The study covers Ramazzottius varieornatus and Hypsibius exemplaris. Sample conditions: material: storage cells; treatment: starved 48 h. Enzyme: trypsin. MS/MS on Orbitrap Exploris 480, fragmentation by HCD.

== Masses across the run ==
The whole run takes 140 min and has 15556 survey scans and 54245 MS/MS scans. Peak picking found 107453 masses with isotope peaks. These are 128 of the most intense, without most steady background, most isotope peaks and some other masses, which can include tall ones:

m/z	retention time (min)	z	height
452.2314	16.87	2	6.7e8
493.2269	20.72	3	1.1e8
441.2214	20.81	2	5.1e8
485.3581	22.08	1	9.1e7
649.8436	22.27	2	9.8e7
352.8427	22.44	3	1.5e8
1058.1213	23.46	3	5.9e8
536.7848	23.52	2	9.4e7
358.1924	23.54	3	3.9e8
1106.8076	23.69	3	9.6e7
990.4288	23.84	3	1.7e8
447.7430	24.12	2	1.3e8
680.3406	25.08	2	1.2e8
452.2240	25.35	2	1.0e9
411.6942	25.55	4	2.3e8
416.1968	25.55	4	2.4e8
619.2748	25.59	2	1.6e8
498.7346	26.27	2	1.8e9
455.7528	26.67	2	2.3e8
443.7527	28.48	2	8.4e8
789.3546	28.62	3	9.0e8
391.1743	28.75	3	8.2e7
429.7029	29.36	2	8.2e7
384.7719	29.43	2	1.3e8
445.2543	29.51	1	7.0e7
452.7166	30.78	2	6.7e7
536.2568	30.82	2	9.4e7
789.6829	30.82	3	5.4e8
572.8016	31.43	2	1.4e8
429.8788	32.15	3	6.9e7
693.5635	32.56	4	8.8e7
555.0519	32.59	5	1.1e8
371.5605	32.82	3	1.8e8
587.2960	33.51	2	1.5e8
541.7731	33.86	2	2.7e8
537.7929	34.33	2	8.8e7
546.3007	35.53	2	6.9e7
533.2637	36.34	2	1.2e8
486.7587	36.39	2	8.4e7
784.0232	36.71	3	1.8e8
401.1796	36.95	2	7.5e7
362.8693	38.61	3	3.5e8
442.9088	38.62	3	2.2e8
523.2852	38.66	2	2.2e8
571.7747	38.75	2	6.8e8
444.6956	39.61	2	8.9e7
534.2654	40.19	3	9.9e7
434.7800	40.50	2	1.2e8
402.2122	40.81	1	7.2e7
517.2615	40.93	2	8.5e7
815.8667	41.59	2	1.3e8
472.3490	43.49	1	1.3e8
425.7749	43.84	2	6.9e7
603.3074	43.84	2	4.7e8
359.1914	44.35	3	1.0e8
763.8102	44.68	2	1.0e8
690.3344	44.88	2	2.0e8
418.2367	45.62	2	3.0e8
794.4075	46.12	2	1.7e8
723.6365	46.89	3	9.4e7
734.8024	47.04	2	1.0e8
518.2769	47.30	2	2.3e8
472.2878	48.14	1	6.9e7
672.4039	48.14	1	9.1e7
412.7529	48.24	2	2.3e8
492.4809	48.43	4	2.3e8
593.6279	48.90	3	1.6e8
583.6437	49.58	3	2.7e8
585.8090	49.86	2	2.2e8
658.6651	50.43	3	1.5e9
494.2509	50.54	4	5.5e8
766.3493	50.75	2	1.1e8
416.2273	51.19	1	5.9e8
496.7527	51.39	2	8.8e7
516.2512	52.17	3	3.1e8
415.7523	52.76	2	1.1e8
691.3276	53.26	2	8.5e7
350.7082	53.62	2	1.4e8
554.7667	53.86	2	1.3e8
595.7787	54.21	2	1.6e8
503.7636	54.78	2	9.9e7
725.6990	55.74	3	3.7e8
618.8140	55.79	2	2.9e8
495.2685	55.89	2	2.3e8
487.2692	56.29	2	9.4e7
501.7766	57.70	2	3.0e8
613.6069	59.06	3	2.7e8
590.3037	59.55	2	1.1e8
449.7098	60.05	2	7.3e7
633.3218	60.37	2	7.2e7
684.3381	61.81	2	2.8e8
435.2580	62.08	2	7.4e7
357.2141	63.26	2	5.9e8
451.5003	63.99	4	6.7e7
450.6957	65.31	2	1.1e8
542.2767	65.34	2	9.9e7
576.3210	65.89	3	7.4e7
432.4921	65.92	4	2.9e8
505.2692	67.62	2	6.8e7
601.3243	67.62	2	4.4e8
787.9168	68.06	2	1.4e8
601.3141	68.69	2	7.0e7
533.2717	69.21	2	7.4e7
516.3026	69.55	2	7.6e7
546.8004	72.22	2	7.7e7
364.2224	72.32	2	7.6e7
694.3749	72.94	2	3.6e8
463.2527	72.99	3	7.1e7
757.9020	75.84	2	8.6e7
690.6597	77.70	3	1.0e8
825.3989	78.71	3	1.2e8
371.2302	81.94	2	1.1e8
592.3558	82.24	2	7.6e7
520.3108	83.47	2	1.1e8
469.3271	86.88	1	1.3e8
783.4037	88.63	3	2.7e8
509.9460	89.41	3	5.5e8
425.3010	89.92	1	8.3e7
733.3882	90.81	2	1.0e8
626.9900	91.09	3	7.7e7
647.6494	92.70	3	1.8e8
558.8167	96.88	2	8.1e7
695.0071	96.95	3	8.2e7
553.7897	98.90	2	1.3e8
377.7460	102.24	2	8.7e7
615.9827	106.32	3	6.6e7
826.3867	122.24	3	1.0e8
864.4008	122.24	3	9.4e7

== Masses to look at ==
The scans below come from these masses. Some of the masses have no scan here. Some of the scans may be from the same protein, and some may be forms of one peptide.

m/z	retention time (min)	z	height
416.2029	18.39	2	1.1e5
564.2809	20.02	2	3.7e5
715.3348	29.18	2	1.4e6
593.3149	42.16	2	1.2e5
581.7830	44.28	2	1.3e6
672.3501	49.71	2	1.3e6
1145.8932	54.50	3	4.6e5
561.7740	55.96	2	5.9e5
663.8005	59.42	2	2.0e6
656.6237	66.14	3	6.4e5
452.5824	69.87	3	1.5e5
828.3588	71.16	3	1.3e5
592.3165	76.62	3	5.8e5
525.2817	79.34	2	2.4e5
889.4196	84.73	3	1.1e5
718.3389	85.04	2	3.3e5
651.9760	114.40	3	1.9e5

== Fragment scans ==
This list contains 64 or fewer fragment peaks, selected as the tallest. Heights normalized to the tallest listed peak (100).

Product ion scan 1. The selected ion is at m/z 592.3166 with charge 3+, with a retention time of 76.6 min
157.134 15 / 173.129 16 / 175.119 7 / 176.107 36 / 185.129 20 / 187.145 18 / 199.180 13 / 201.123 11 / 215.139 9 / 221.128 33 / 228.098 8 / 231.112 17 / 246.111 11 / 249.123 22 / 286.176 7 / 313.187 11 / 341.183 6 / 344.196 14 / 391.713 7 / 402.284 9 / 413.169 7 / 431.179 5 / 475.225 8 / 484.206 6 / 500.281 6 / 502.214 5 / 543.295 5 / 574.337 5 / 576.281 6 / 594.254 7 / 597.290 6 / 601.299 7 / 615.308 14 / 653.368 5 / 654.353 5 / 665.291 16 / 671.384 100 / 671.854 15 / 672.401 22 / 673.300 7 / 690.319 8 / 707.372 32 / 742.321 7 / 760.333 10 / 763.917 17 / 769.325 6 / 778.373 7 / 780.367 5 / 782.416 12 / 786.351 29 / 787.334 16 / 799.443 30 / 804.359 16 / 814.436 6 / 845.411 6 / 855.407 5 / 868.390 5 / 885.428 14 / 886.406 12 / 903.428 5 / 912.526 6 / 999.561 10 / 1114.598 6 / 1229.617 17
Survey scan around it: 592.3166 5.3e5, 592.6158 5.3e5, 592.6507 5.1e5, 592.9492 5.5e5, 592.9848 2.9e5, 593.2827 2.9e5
Best match: FTIALDDSIQPGDRVK
Confidence: confident
Source protein: Cytoplasmic aconitate hydratase (RvY_12172-1, A0A1D1VMU0)
Ion assignments:
157.134 15 (int IA-CO) / 173.129 16 (int SI-CO) / 175.119 7 (?) / 176.107 36 (?) / 185.129 20 (int IA) / 187.145 18 (int TI-CO) / 199.180 13 (?) / 201.123 11 (int SI) / 215.139 9 (int TI) / 221.128 33 (a2) / 228.098 8 (?) / 231.112 17 (b2-H2O) / 246.111 11 (?) / 249.123 22 (b2) / 286.176 7 (int TIA) / 313.187 11 (?) / 341.183 6 (?) / 344.196 14 (b3-H2O) / 391.713 7 (y7-NH3++) / 402.284 9 (y3) / 413.169 7 (?) / 431.179 5 (int LDDS) / 475.225 8 (?) / 484.206 6 (?) / 500.281 6 (y9++) / 502.214 5 (?) / 543.295 5 (y15+++) / 574.337 5 (y5) / 576.281 6 (?) / 594.254 7 (?) / 597.290 6 (?) / 601.299 7 (?) / 615.308 14 (y11++) / 653.368 5 (y6-H2O) / 654.353 5 (y6-NH3) / 665.291 16 (?) / 671.384 100 (y6) / 671.854 15 (y12++) / 672.401 22 (?) / 673.300 7 (?) / 690.319 8 (?) / 707.372 32 (y13++) / 742.321 7 (?) / 760.333 10 (?) / 763.917 17 (y14++) / 769.325 6 (?) / 778.373 7 (?) / 780.367 5 (?) / 782.416 12 (y7-NH3) / 786.351 29 (?) / 787.334 16 (?) / 799.443 30 (y7) / 804.359 16 (?) / 814.436 6 (y15++) / 845.411 6 (b8-H2O) / 855.407 5 (?) / 868.390 5 (?) / 885.428 14 (?) / 886.406 12 (?) / 903.428 5 (?) / 912.526 6 (y8) / 999.561 10 (y9) / 1114.598 6 (y10) / 1229.617 17 (y11)

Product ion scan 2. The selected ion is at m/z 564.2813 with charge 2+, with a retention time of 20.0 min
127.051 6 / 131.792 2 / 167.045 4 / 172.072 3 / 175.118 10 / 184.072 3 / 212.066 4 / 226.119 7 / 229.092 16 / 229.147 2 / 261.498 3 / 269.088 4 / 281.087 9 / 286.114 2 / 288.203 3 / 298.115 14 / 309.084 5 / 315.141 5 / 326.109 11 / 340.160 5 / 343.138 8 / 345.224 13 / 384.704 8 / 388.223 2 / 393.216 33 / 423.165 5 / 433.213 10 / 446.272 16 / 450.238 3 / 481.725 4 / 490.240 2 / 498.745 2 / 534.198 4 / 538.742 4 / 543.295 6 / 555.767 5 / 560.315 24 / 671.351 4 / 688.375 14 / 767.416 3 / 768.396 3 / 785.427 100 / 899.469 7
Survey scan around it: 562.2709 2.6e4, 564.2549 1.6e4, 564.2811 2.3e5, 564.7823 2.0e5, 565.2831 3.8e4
Best match: GGNNPQNTGIR
Confidence: confident
Source protein: Uncharacterized protein (RvY_00485-1, A0A1D1UDW2)
Ion assignments:
127.051 6 (?) / 131.792 2 (?) / 167.045 4 (?) / 172.072 3 (int GN) / 175.118 10 (y1) / 184.072 3 (?) / 212.066 4 (b3-NH3) / 226.119 7 (int PQ) / 229.092 16 (b3) / 229.147 2 (?) / 261.498 3 (?) / 269.088 4 (?) / 281.087 9 (?) / 286.114 2 (int GNN) / 288.203 3 (y2) / 298.115 14 (?) / 309.084 5 (?) / 315.141 5 (a4) / 326.109 11 (b4-NH3) / 340.160 5 (int NPQ) / 343.138 8 (b4) / 345.224 13 (y3) / 384.704 8 (y7-NH3++) / 388.223 2 (?) / 393.216 33 (y7++) / 423.165 5 (b5-NH3) / 433.213 10 (?) / 446.272 16 (y4) / 450.238 3 (y8++) / 481.725 4 (?) / 490.240 2 (?) / 498.745 2 (y9-NH3++) / 534.198 4 (?) / 538.742 4 (?) / 543.295 6 (?) / 555.767 5 (prec-NH3++) / 560.315 24 (y5) / 671.351 4 (y6-NH3) / 688.375 14 (y6) / 767.416 3 (y7-H2O) / 768.396 3 (y7-NH3) / 785.427 100 (y7) / 899.469 7 (y8)

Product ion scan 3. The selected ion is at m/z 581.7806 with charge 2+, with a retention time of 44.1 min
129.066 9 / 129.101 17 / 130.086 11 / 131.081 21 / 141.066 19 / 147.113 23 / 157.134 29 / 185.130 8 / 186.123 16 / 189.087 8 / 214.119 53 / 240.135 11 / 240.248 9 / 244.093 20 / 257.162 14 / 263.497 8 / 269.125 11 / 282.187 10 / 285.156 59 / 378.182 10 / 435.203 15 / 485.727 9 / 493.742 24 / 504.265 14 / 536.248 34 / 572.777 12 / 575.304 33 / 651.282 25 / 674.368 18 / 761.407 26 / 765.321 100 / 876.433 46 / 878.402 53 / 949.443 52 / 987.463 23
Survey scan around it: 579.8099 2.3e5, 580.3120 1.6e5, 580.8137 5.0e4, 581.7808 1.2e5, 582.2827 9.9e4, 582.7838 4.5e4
Best match: GGVAINDTGCGAK
Confidence: confident
Source protein: Uncharacterized protein (RvY_00485-1, A0A1D1UDW2)
Ion assignments:
129.066 9 (int GA) / 129.101 17 (y1-H2O) / 130.086 11 (y1-NH3) / 131.081 21 (?) / 141.066 19 (?) / 147.113 23 (y1) / 157.134 29 (int AI-CO) / 185.130 8 (int AI) / 186.123 16 (a3) / 189.087 8 (?) / 214.119 53 (b3) / 240.135 11 (?) / 240.248 9 (?) / 244.093 20 (?) / 257.162 14 (y3-H2O) / 263.497 8 (?) / 269.125 11 (?) / 282.187 10 (?) / 285.156 59 (b4) / 378.182 10 (y4) / 435.203 15 (y5) / 485.727 9 (?) / 493.742 24 (?) / 504.265 14 (?) / 536.248 34 (y6) / 572.777 12 (prec-H2O++) / 575.304 33 (?) / 651.282 25 (y7) / 674.368 18 (?) / 761.407 26 (?) / 765.321 100 (y8) / 876.433 46 (?) / 878.402 53 (y9) / 949.443 52 (y10) / 987.463 23 (?)

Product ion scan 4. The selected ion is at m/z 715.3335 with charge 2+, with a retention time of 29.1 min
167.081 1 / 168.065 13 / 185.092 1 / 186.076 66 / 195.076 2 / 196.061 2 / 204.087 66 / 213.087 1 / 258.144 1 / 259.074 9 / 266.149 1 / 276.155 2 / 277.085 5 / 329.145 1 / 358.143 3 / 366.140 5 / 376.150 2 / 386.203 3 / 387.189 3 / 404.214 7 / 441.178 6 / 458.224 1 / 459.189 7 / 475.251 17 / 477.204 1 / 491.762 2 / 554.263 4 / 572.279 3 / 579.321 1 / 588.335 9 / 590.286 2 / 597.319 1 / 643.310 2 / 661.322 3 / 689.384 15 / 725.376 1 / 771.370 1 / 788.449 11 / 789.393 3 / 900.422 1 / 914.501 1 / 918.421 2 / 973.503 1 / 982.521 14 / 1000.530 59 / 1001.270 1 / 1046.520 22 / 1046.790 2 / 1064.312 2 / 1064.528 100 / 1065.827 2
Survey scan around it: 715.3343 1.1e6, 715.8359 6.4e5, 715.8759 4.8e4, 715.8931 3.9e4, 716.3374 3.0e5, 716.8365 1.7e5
Best match: EM[Oxidation]VT[Glycan:O-HexNAc1Hex1]LAQEK
Confidence: fairly confident
Source protein: Uncharacterized protein (RvY_10590, A0A1D1VD92)
Ion assignments:
167.081 1 (?) / 168.065 13 (HexNAc-2H2O) / 185.092 1 (?) / 186.076 66 (HexNAc-H2O) / 195.076 2 (?) / 196.061 2 (?) / 204.087 66 (HexNAc) / 213.087 1 (b2-CH4SO) / 258.144 1 (y2-H2O) / 259.074 9 (b2-H2O) / 266.149 1 (?) / 276.155 2 (y2) / 277.085 5 (b2) / 329.145 1 (int AQE) / 358.143 3 (b3-H2O) / 366.140 5 (HexHexNAc) / 376.150 2 (b3) / 386.203 3 (y3-H2O) / 387.189 3 (y3-NH3) / 404.214 7 (y3) / 441.178 6 (?) / 458.224 1 (y4-NH3) / 459.189 7 (b4-H2O) / 475.251 17 (y4) / 477.204 1 (b4) / 491.762 2 (?) / 554.263 4 (?) / 572.279 3 (b5-H2O) / 579.321 1 (?) / 588.335 9 (y5) / 590.286 2 (b5) / 597.319 1 (?) / 643.310 2 (b6-H2O) / 661.322 3 (b6) / 689.384 15 (y6) / 725.376 1 (?) / 771.370 1 (b7-H2O) / 788.449 11 (y7) / 789.393 3 (?) / 900.422 1 (b8-H2O) / 914.501 1 (?) / 918.421 2 (b8) / 973.503 1 (?) / 982.521 14 (?) / 1000.530 59 (?) / 1001.270 1 (?) / 1046.520 22 (?) / 1046.790 2 (?) / 1064.312 2 (?) / 1064.528 100 (Y0) / 1065.827 2 (?)

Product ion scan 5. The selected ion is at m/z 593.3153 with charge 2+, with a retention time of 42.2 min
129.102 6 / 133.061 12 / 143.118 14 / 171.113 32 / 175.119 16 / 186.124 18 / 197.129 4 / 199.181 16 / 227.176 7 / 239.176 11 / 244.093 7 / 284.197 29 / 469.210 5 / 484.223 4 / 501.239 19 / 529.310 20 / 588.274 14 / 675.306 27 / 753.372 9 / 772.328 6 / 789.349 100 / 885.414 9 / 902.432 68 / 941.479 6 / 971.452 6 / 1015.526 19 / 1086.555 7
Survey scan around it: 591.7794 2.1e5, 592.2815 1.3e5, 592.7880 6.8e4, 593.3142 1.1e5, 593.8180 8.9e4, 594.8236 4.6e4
Best match: VAIINSSPNDR
Confidence: confident
Source protein: Uncharacterized protein (RvY_05748-1, A0A1D1UWL5)
Ion assignments:
129.102 6 (?) / 133.061 12 (?) / 143.118 14 (a2) / 171.113 32 (b2) / 175.119 16 (y1) / 186.124 18 (?) / 197.129 4 (?) / 199.181 16 (int II-CO) / 227.176 7 (int II) / 239.176 11 (?) / 244.093 7 (?) / 284.197 29 (b3) / 469.210 5 (?) / 484.223 4 (?) / 501.239 19 (y4) / 529.310 20 (?) / 588.274 14 (y5) / 675.306 27 (y6) / 753.372 9 (?) / 772.328 6 (y7-NH3) / 789.349 100 (y7) / 885.414 9 (y8-NH3) / 902.432 68 (y8) / 941.479 6 (?) / 971.452 6 (?) / 1015.526 19 (y9) / 1086.555 7 (y10)

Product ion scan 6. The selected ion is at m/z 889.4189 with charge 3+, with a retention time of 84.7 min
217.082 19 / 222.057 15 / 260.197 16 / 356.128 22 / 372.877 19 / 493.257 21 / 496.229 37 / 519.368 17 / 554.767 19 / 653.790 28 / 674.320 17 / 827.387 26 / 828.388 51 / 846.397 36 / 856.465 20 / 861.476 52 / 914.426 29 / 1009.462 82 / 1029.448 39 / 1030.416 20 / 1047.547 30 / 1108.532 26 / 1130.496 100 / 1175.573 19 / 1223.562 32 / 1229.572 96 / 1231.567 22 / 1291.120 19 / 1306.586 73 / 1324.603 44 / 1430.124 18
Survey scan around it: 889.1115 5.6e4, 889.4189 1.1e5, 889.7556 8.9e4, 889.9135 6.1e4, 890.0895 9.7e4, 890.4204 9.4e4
Best match: RLDSSDATYVDTIVTDSGNYGSTTK
Confidence: confident
Source protein: Lipase domain-containing protein (RvY_04448-1, A0A1D1UYG0)
Ion assignments:
217.082 19 (int DT) / 222.057 15 (?) / 260.197 16 (?) / 356.128 22 (?) / 372.877 19 (?) / 493.257 21 (y5) / 496.229 37 (b9-H2O++) / 519.368 17 (?) / 554.767 19 (b10++) / 653.790 28 (b12-H2O++) / 674.320 17 (b6) / 827.387 26 (y8) / 828.388 51 (b8-H2O) / 846.397 36 (b8) / 856.465 20 (?) / 861.476 52 (?) / 914.426 29 (y9) / 1009.462 82 (b9) / 1029.448 39 (y10) / 1030.416 20 (?) / 1047.547 30 (?) / 1108.532 26 (b10) / 1130.496 100 (y11) / 1175.573 19 (?) / 1223.562 32 (b11) / 1229.572 96 (y12) / 1231.567 22 (?) / 1291.120 19 (?) / 1306.586 73 (b12-H2O) / 1324.603 44 (b12) / 1430.124 18 (?)

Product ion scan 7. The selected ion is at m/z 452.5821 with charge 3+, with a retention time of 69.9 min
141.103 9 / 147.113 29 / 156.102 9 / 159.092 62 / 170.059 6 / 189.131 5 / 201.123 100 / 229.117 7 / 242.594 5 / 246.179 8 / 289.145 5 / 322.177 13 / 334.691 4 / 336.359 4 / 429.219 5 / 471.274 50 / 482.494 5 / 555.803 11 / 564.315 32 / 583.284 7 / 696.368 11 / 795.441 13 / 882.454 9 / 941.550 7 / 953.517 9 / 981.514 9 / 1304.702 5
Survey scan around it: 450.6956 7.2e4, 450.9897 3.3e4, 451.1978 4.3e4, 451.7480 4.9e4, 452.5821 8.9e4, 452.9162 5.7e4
Best match: DIWPAREEIVK
Confidence: leaning
Source protein: Cytoplasmic aconitate hydratase (RvY_12172-1, A0A1D1VMU0), if the peptide is right
Ion assignments:
141.103 9 (?) / 147.113 29 (y1) / 156.102 9 (?) / 159.092 62 (immonium W) / 170.059 6 (?) / 189.131 5 (?) / 201.123 100 (a2) / 229.117 7 (b2) / 242.594 5 (?) / 246.179 8 (y2) / 289.145 5 (?) / 322.177 13 (?) / 334.691 4 (?) / 336.359 4 (?) / 429.219 5 (?) / 471.274 50 (y8++) / 482.494 5 (?) / 555.803 11 (y9-NH3++) / 564.315 32 (y9++) / 583.284 7 (b5) / 696.368 11 (int PAREEI) / 795.441 13 (?) / 882.454 9 (?) / 941.550 7 (y8) / 953.517 9 (?) / 981.514 9 (?) / 1304.702 5 (?)

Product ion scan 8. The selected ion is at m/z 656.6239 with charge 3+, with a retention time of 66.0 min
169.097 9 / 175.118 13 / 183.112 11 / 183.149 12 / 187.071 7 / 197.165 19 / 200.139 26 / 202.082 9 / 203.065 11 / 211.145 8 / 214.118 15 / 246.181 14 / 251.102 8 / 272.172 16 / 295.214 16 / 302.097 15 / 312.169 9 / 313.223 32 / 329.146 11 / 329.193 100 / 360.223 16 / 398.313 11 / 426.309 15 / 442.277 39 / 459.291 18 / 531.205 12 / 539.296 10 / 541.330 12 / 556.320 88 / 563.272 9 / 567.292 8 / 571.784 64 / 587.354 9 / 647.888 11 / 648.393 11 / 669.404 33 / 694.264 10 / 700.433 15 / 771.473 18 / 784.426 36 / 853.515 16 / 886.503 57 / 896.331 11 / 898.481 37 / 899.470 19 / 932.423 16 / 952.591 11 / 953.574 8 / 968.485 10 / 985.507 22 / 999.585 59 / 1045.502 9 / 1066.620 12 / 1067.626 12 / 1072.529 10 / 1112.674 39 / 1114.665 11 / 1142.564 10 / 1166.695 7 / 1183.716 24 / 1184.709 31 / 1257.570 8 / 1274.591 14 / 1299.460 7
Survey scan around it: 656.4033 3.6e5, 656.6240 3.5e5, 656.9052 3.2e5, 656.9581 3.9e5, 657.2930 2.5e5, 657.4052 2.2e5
Best match: AAADDSYSDSSNDLNIGPR
Confidence: confident
Source protein: Uncharacterized protein (RvY_00485-1, A0A1D1UDW2)
Ion assignments:
169.097 9 (?) / 175.118 13 (y1) / 183.112 11 (?) / 183.149 12 (?) / 187.071 7 (int AD) / 197.165 19 (?) / 200.139 26 (?) / 202.082 9 (int SN) / 203.065 11 (int DS) / 211.145 8 (?) / 214.118 15 (b3) / 246.181 14 (?) / 251.102 8 (int SY) / 272.172 16 (y2) / 295.214 16 (?) / 302.097 15 (int ADD) / 312.169 9 (y3-NH3) / 313.223 32 (?) / 329.146 11 (b4) / 329.193 100 (y3) / 360.223 16 (?) / 398.313 11 (?) / 426.309 15 (?) / 442.277 39 (y4) / 459.291 18 (?) / 531.205 12 (b6) / 539.296 10 (y5-NH3) / 541.330 12 (?) / 556.320 88 (y5) / 563.272 9 (?) / 567.292 8 (?) / 571.784 64 (?) / 587.354 9 (?) / 647.888 11 (?) / 648.393 11 (?) / 669.404 33 (y6) / 694.264 10 (b7) / 700.433 15 (?) / 771.473 18 (?) / 784.426 36 (y7) / 853.515 16 (?) / 886.503 57 (?) / 896.331 11 (b9) / 898.481 37 (y8) / 899.470 19 (?) / 932.423 16 (?) / 952.591 11 (?) / 953.574 8 (?) / 968.485 10 (y9-NH3) / 985.507 22 (y9) / 999.585 59 (?) / 1045.502 9 (?) / 1066.620 12 (?) / 1067.626 12 (?) / 1072.529 10 (y10) / 1112.674 39 (?) / 1114.665 11 (?) / 1142.564 10 (?) / 1166.695 7 (?) / 1183.716 24 (?) / 1184.709 31 (?) / 1257.570 8 (y12-NH3) / 1274.591 14 (y12) / 1299.460 7 (b13)
Probable second peptide in the scan: KAIIDALQVNVK (2+), giving b2 200.139, y2 246.181, b3 313.223, y3 360.223, b4 426.309, y4 459.291, b5 541.330, y5 587.354, y6 700.433, y7 771.473, b8 853.515, y8 886.503, y9 999.585, b10 1066.620

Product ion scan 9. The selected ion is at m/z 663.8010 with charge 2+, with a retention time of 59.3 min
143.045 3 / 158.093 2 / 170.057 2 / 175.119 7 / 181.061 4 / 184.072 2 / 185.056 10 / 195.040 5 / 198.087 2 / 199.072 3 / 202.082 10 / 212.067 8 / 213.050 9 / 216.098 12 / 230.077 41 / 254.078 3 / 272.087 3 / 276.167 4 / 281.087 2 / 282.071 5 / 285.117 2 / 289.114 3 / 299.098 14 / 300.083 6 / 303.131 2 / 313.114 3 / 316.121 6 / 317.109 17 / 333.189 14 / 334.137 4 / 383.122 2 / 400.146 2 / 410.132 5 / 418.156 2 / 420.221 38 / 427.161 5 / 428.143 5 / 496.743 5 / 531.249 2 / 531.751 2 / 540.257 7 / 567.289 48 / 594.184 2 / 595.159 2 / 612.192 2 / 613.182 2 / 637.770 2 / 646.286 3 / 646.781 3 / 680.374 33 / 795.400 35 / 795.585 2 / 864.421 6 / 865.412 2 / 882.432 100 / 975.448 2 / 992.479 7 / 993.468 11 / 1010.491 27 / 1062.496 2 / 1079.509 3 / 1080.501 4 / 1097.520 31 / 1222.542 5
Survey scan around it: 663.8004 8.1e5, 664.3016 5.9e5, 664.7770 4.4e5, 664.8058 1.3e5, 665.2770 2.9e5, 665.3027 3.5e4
Best match: DNSQSDLFSGTR
Confidence: confident
Source protein: Uncharacterized protein (RvY_05748-1, A0A1D1UWL5)
Ion assignments:
143.045 3 (?) / 158.093 2 (y1-NH3) / 170.057 2 (?) / 175.119 7 (y1) / 181.061 4 (?) / 184.072 2 (?) / 185.056 10 (?) / 195.040 5 (?) / 198.087 2 (int SQ-H2O) / 199.072 3 (?) / 202.082 10 (a2) / 212.067 8 (b2-H2O) / 213.050 9 (b2-NH3) / 216.098 12 (int SQ) / 230.077 41 (b2) / 254.078 3 (?) / 272.087 3 (?) / 276.167 4 (y2) / 281.087 2 (?) / 282.071 5 (?) / 285.117 2 (int SQS-H2O) / 289.114 3 (a3) / 299.098 14 (b3-H2O) / 300.083 6 (b3-NH3) / 303.131 2 (int SQS) / 313.114 3 (?) / 316.121 6 (?) / 317.109 17 (b3) / 333.189 14 (y3) / 334.137 4 (?) / 383.122 2 (?) / 400.146 2 (?) / 410.132 5 (?) / 418.156 2 (int SQSD) / 420.221 38 (y4) / 427.161 5 (b4-H2O) / 428.143 5 (b4-NH3) / 496.743 5 (y9-H2O++) / 531.249 2 (?) / 531.751 2 (?) / 540.257 7 (y10-H2O++) / 567.289 48 (y5) / 594.184 2 (?) / 595.159 2 (?) / 612.192 2 (?) / 613.182 2 (?) / 637.770 2 (?) / 646.286 3 (?) / 646.781 3 (?) / 680.374 33 (y6) / 795.400 35 (y7) / 795.585 2 (?) / 864.421 6 (y8-H2O) / 865.412 2 (y8-NH3) / 882.432 100 (y8) / 975.448 2 (?) / 992.479 7 (y9-H2O) / 993.468 11 (y9-NH3) / 1010.491 27 (y9) / 1062.496 2 (?) / 1079.509 3 (y10-H2O) / 1080.501 4 (y10-NH3) / 1097.520 31 (y10) / 1222.542 5 (?)

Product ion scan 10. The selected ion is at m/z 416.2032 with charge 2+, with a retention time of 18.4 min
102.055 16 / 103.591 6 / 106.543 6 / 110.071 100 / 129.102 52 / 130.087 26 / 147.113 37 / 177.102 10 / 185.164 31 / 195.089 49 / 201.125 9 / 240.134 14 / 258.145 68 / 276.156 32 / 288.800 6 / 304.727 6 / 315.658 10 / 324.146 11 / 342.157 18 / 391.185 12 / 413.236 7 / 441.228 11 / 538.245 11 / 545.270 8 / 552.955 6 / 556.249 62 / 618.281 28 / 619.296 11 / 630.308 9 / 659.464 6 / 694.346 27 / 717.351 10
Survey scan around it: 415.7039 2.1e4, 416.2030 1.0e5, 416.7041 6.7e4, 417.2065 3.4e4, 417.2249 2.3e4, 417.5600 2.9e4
Best match: HGFVDEK
Confidence: confident
Source protein: Uncharacterized protein (RvY_10590, A0A1D1VD92)
Ion assignments:
102.055 16 (immonium E) / 103.591 6 (?) / 106.543 6 (?) / 110.071 100 (immonium H) / 129.102 52 (y1-H2O) / 130.087 26 (y1-NH3) / 147.113 37 (y1) / 177.102 10 (?) / 185.164 31 (?) / 195.089 49 (b2) / 201.125 9 (?) / 240.134 14 (?) / 258.145 68 (y2-H2O) / 276.156 32 (y2) / 288.800 6 (?) / 304.727 6 (?) / 315.658 10 (?) / 324.146 11 (b3-H2O) / 342.157 18 (b3) / 391.185 12 (y3) / 413.236 7 (?) / 441.228 11 (b4) / 538.245 11 (b5-H2O) / 545.270 8 (?) / 552.955 6 (?) / 556.249 62 (b5) / 618.281 28 (?) / 619.296 11 (?) / 630.308 9 (?) / 659.464 6 (?) / 694.346 27 (y6) / 717.351 10 (?)

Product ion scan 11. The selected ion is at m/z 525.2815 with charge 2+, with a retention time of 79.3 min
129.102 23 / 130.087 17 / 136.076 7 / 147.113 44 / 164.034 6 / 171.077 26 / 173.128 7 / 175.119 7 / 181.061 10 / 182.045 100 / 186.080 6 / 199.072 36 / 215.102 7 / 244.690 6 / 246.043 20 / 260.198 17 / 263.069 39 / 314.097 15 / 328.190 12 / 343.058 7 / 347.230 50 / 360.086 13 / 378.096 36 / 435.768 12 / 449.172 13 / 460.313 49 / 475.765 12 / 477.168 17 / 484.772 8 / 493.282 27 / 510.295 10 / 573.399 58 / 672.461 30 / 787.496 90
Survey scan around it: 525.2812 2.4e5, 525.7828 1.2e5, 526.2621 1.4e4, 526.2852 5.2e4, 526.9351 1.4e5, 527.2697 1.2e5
Best match: DM[Oxidation]DVILSLK
Confidence: confident
Source protein: Skeletor (RvY_18158-1, A0A1D1W4R3)
Ion assignments:
129.102 23 (y1-H2O) / 130.087 17 (y1-NH3) / 136.076 7 (?) / 147.113 44 (y1) / 164.034 6 (?) / 171.077 26 (?) / 173.128 7 (?) / 175.119 7 (?) / 181.061 10 (?) / 182.045 100 (?) / 186.080 6 (?) / 199.072 36 (b2-CH4SO) / 215.102 7 (int DV) / 244.690 6 (?) / 246.043 20 (?) / 260.198 17 (y2) / 263.069 39 (b2) / 314.097 15 (b3-CH4SO) / 328.190 12 (int DVI) / 343.058 7 (?) / 347.230 50 (y3) / 360.086 13 (b3-H2O) / 378.096 36 (b3) / 435.768 12 (?) / 449.172 13 (a4) / 460.313 49 (y4) / 475.765 12 (?) / 477.168 17 (b4) / 484.772 8 (?) / 493.282 27 (prec-CH4SO++) / 510.295 10 (?) / 573.399 58 (y5) / 672.461 30 (y6) / 787.496 90 (y7)

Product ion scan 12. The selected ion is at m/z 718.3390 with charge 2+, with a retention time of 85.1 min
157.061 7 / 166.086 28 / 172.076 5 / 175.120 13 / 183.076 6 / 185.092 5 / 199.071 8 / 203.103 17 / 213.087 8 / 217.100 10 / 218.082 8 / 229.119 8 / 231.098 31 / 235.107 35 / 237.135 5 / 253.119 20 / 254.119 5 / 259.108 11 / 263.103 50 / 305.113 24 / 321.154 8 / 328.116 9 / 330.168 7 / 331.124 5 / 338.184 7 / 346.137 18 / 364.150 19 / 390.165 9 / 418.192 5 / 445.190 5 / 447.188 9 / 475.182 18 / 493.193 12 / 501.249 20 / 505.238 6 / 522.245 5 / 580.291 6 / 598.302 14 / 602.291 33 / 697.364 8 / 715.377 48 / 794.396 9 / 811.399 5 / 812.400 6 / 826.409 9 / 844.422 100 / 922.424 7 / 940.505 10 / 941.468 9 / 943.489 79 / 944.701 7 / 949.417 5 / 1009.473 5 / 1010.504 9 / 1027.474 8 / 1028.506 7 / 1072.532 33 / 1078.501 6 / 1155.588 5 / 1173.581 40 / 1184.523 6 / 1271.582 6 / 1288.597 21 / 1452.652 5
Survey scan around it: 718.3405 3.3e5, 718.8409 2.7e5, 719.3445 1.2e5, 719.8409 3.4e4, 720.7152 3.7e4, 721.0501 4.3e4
Best match: FDTEVELTYYR
Confidence: confident
Source protein: Cytoplasmic aconitate hydratase (RvY_12172-1, A0A1D1VMU0)
Ion assignments:
157.061 7 (?) / 166.086 28 (?) / 172.076 5 (?) / 175.120 13 (y1) / 183.076 6 (?) / 185.092 5 (?) / 199.071 8 (?) / 203.103 17 (int TE-CO) / 213.087 8 (int TE-H2O) / 217.100 10 (?) / 218.082 8 (?) / 229.119 8 (int EV) / 231.098 31 (int TE) / 235.107 35 (a2) / 237.135 5 (?) / 253.119 20 (?) / 254.119 5 (?) / 259.108 11 (?) / 263.103 50 (b2) / 305.113 24 (?) / 321.154 8 (y2-NH3) / 328.116 9 (?) / 330.168 7 (int TEV) / 331.124 5 (?) / 338.184 7 (y2) / 346.137 18 (b3-H2O) / 364.150 19 (b3) / 390.165 9 (?) / 418.192 5 (?) / 445.190 5 (int DTEV) / 447.188 9 (?) / 475.182 18 (b4-H2O) / 493.193 12 (b4) / 501.249 20 (y3) / 505.238 6 (?) / 522.245 5 (?) / 580.291 6 (?) / 598.302 14 (?) / 602.291 33 (y4) / 697.364 8 (y5-H2O) / 715.377 48 (y5) / 794.396 9 (?) / 811.399 5 (?) / 812.400 6 (?) / 826.409 9 (y6-H2O) / 844.422 100 (y6) / 922.424 7 (?) / 940.505 10 (?) / 941.468 9 (?) / 943.489 79 (y7) / 944.701 7 (?) / 949.417 5 (?) / 1009.473 5 (?) / 1010.504 9 (?) / 1027.474 8 (?) / 1028.506 7 (?) / 1072.532 33 (y8) / 1078.501 6 (?) / 1155.588 5 (?) / 1173.581 40 (y9) / 1184.523 6 (?) / 1271.582 6 (y10-NH3) / 1288.597 21 (y10) / 1452.652 5 (?)

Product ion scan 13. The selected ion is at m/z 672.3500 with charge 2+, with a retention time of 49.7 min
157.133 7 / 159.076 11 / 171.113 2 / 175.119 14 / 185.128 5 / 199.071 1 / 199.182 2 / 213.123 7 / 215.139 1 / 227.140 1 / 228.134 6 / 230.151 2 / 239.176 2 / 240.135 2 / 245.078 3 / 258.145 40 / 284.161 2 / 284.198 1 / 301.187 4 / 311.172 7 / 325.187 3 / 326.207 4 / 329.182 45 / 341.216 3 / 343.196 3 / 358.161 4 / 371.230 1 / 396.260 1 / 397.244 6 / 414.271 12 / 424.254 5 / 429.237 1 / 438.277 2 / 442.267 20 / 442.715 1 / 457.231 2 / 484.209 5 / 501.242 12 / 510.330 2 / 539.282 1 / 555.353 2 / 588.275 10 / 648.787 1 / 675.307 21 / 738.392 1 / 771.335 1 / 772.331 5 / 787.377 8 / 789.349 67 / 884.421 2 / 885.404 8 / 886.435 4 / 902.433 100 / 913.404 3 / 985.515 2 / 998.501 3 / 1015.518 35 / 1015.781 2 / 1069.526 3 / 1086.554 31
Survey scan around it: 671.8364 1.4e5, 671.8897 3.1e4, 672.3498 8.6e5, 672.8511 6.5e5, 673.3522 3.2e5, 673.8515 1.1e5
Compared with scan 5, the neutral mass is about 158.07 Da heavier. The peaks in common include scan 5's y1, y4, y5, y6, y7, y8, y9 and y10. Shifted by that mass: scan 5's b2 to 329.182 (b4 here), b3 to 442.267 (b5 here).
Best match: TGVAIINSSPNDR
Confidence: confident
Source protein: Uncharacterized protein (RvY_05748-1, A0A1D1UWL5)
Ion assignments:
157.133 7 (int AI-CO) / 159.076 11 (b2) / 171.113 2 (int VA) / 175.119 14 (y1) / 185.128 5 (int AI) / 199.071 1 (?) / 199.182 2 (?) / 213.123 7 (?) / 215.139 1 (?) / 227.140 1 (?) / 228.134 6 (int IN) / 230.151 2 (a3) / 239.176 2 (?) / 240.135 2 (b3-H2O) / 245.078 3 (?) / 258.145 40 (b3) / 284.161 2 (?) / 284.198 1 (int VAI) / 301.187 4 (a4) / 311.172 7 (b4-H2O) / 325.187 3 (?) / 326.207 4 (?) / 329.182 45 (b4) / 341.216 3 (int IIN) / 343.196 3 (?) / 358.161 4 (?) / 371.230 1 (?) / 396.260 1 (?) / 397.244 6 (?) / 414.271 12 (a5) / 424.254 5 (b5-H2O) / 429.237 1 (?) / 438.277 2 (?) / 442.267 20 (b5) / 442.715 1 (y8-H2O++) / 457.231 2 (?) / 484.209 5 (?) / 501.242 12 (y4) / 510.330 2 (?) / 539.282 1 (?) / 555.353 2 (b6) / 588.275 10 (y5) / 648.787 1 (?) / 675.307 21 (y6) / 738.392 1 (?) / 771.335 1 (y7-H2O) / 772.331 5 (?) / 787.377 8 (?) / 789.349 67 (y7) / 884.421 2 (y8-H2O) / 885.404 8 (y8-NH3) / 886.435 4 (?) / 902.433 100 (y8) / 913.404 3 (?) / 985.515 2 (?) / 998.501 3 (y9-NH3) / 1015.518 35 (y9) / 1015.781 2 (?) / 1069.526 3 (y10-NH3) / 1086.554 31 (y10)

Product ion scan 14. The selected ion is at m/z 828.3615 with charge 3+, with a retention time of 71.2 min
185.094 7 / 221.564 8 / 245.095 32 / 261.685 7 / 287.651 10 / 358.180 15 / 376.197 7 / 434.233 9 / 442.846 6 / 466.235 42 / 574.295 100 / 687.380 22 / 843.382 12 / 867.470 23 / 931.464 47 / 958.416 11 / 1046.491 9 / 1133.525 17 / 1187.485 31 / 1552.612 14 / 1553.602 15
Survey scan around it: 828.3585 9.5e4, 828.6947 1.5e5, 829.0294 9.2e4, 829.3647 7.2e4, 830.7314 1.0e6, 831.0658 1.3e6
Best match: SPSPSSGSGVDNDYSDPM[Oxidation]IPTGSGR
Confidence: fairly confident
Source protein: Uncharacterized protein (RvY_05748-1, A0A1D1UWL5)
Ion assignments:
185.094 7 (b2) / 221.564 8 (?) / 245.095 32 (int PM[Oxidation]) / 261.685 7 (?) / 287.651 10 (y6++) / 358.180 15 (y4-H2O) / 376.197 7 (y4) / 434.233 9 (?) / 442.846 6 (?) / 466.235 42 (y9++) / 574.295 100 (y6) / 687.380 22 (y7) / 843.382 12 (b10) / 867.470 23 (y9-CH4SO) / 931.464 47 (y9) / 958.416 11 (b11) / 1046.491 9 (y10) / 1133.525 17 (y11) / 1187.485 31 (b13) / 1552.612 14 (b16) / 1553.602 15 (?)

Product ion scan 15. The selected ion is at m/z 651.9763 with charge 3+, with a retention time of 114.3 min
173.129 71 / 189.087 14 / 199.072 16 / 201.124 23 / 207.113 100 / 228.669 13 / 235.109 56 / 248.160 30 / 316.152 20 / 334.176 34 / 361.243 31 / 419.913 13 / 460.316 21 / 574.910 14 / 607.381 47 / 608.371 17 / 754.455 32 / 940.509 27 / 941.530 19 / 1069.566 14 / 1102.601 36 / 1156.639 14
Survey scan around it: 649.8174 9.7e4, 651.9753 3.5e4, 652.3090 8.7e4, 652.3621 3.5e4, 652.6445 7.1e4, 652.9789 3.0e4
Best match: SFVYDGESEDAFFVLTK
Confidence: confident
Source protein: Skeletor (RvY_18158-1, A0A1D1W4R3)
Ion assignments:
173.129 71 (?) / 189.087 14 (?) / 199.072 16 (?) / 201.124 23 (?) / 207.113 100 (a2) / 228.669 13 (?) / 235.109 56 (b2) / 248.160 30 (y2) / 316.152 20 (?) / 334.176 34 (b3) / 361.243 31 (y3) / 419.913 13 (?) / 460.316 21 (y4) / 574.910 14 (?) / 607.381 47 (y5) / 608.371 17 (?) / 754.455 32 (y6) / 940.509 27 (y8) / 941.530 19 (?) / 1069.566 14 (y9) / 1102.601 36 (?) / 1156.639 14 (?)

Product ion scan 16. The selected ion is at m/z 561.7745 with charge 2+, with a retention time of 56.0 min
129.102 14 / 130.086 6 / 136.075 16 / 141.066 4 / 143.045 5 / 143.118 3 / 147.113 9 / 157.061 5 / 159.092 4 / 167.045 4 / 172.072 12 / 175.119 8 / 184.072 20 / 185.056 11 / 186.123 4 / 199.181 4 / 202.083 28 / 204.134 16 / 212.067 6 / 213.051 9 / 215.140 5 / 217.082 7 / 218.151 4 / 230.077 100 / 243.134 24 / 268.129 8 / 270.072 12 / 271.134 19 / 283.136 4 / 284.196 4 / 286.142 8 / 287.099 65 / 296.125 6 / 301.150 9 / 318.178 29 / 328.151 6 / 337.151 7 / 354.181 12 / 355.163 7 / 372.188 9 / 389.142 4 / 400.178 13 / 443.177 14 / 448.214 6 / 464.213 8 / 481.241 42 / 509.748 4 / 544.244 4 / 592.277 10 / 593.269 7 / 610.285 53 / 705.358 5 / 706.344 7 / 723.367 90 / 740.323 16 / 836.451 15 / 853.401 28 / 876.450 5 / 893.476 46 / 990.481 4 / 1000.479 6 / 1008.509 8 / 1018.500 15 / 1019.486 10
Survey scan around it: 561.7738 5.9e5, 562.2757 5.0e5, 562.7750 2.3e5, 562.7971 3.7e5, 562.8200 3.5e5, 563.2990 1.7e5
Best match: NDGLLEYNGK
Confidence: confident
Source protein: Skeletor (RvY_18158-1, A0A1D1W4R3)
Ion assignments:
129.102 14 (y1-H2O) / 130.086 6 (y1-NH3) / 136.075 16 (immonium Y) / 141.066 4 (?) / 143.045 5 (?) / 143.118 3 (?) / 147.113 9 (y1) / 157.061 5 (?) / 159.092 4 (?) / 167.045 4 (?) / 172.072 12 (int NG) / 175.119 8 (?) / 184.072 20 (?) / 185.056 11 (?) / 186.123 4 (y2-H2O) / 199.181 4 (?) / 202.083 28 (a2) / 204.134 16 (y2) / 212.067 6 (b2-H2O) / 213.051 9 (b2-NH3) / 215.140 5 (int LE-CO) / 217.082 7 (?) / 218.151 4 (?) / 230.077 100 (b2) / 243.134 24 (int LE) / 268.129 8 (?) / 270.072 12 (b3-NH3) / 271.134 19 (?) / 283.136 4 (?) / 284.196 4 (int GLL) / 286.142 8 (int DGL) / 287.099 65 (b3) / 296.125 6 (?) / 301.150 9 (y3-NH3) / 318.178 29 (y3) / 328.151 6 (?) / 337.151 7 (?) / 354.181 12 (?) / 355.163 7 (?) / 372.188 9 (a4) / 389.142 4 (?) / 400.178 13 (b4) / 443.177 14 (?) / 448.214 6 (?) / 464.213 8 (y4-NH3) / 481.241 42 (y4) / 509.748 4 (?) / 544.244 4 (?) / 592.277 10 (y5-H2O) / 593.269 7 (?) / 610.285 53 (y5) / 705.358 5 (y6-H2O) / 706.344 7 (y6-NH3) / 723.367 90 (y6) / 740.323 16 (?) / 836.451 15 (y7) / 853.401 28 (?) / 876.450 5 (y8-NH3) / 893.476 46 (y8) / 990.481 4 (y9-H2O) / 1000.479 6 (?) / 1008.509 8 (y9) / 1018.500 15 (?) / 1019.486 10 (?)

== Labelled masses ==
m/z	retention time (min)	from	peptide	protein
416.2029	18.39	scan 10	HGFVDEK	Uncharacterized protein (A0A1D1VD92)
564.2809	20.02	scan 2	GGNNPQNTGIR	Uncharacterized protein (A0A1D1UDW2)
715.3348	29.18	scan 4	EM[Oxidation]VT[Glycan:O-HexNAc1Hex1]LAQEK	Uncharacterized protein (A0A1D1VD92)
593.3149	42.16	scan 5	VAIINSSPNDR	Uncharacterized protein (A0A1D1UWL5)
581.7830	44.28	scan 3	GGVAINDTGCGAK	Uncharacterized protein (A0A1D1UDW2)
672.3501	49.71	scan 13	TGVAIINSSPNDR	Uncharacterized protein (A0A1D1UWL5)
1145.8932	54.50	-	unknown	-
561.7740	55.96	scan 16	NDGLLEYNGK	Skeletor (A0A1D1W4R3)
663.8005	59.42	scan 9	DNSQSDLFSGTR	Uncharacterized protein (A0A1D1UWL5)
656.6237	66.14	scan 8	AAADDSYSDSSNDLNIGPR	Uncharacterized protein (A0A1D1UDW2)
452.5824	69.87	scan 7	DIWPAREEIVK (uncertain)	Cytoplasmic aconitate hydratase (A0A1D1VMU0), if the peptide is right
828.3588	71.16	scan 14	SPSPSSGSGVDNDYSDPM[Oxidation]IPTGSGR	Uncharacterized protein (A0A1D1UWL5)
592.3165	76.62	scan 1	FTIALDDSIQPGDRVK	Cytoplasmic aconitate hydratase (A0A1D1VMU0)
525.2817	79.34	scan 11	DM[Oxidation]DVILSLK	Skeletor (A0A1D1W4R3)
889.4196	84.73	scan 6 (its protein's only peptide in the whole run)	RLDSSDATYVDTIVTDSGNYGSTTK	Lipase domain-containing protein (A0A1D1UYG0) (rests on one peptide)
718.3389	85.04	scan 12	FDTEVELTYYR	Cytoplasmic aconitate hydratase (A0A1D1VMU0)
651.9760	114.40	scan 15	SFVYDGESEDAFFVLTK	Skeletor (A0A1D1W4R3)

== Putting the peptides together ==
- Scans 1 and 12: 2 peptides of Cytoplasmic aconitate hydratase (RvY_12172-1, A0A1D1VMU0). These scans cover residues 840-855 and 870-880 of its 895 residues. Scan 7 may belong here too.
- Scans 2, 3 and 8: 3 peptides of Uncharacterized protein (RvY_00485-1, A0A1D1UDW2). These scans cover residues 32-50, 79-89 and 96-108 of its 140 residues.
- Scans 4 and 10: 2 peptides of Uncharacterized protein (RvY_10590, A0A1D1VD92). These scans cover residues 162-170 and 186-192 of its 248 residues.
- Scans 5, 9, 13 and 14: 4 peptides of Uncharacterized protein (RvY_05748-1, A0A1D1UWL5). These scans cover residues 161-173, 175-199 and 215-226 of its 242 residues.
- Scans 11, 15 and 16: 3 peptides of Skeletor (RvY_18158-1, A0A1D1W4R3). These scans cover residues 53-69, 213-221 and 459-468 of its 524 residues.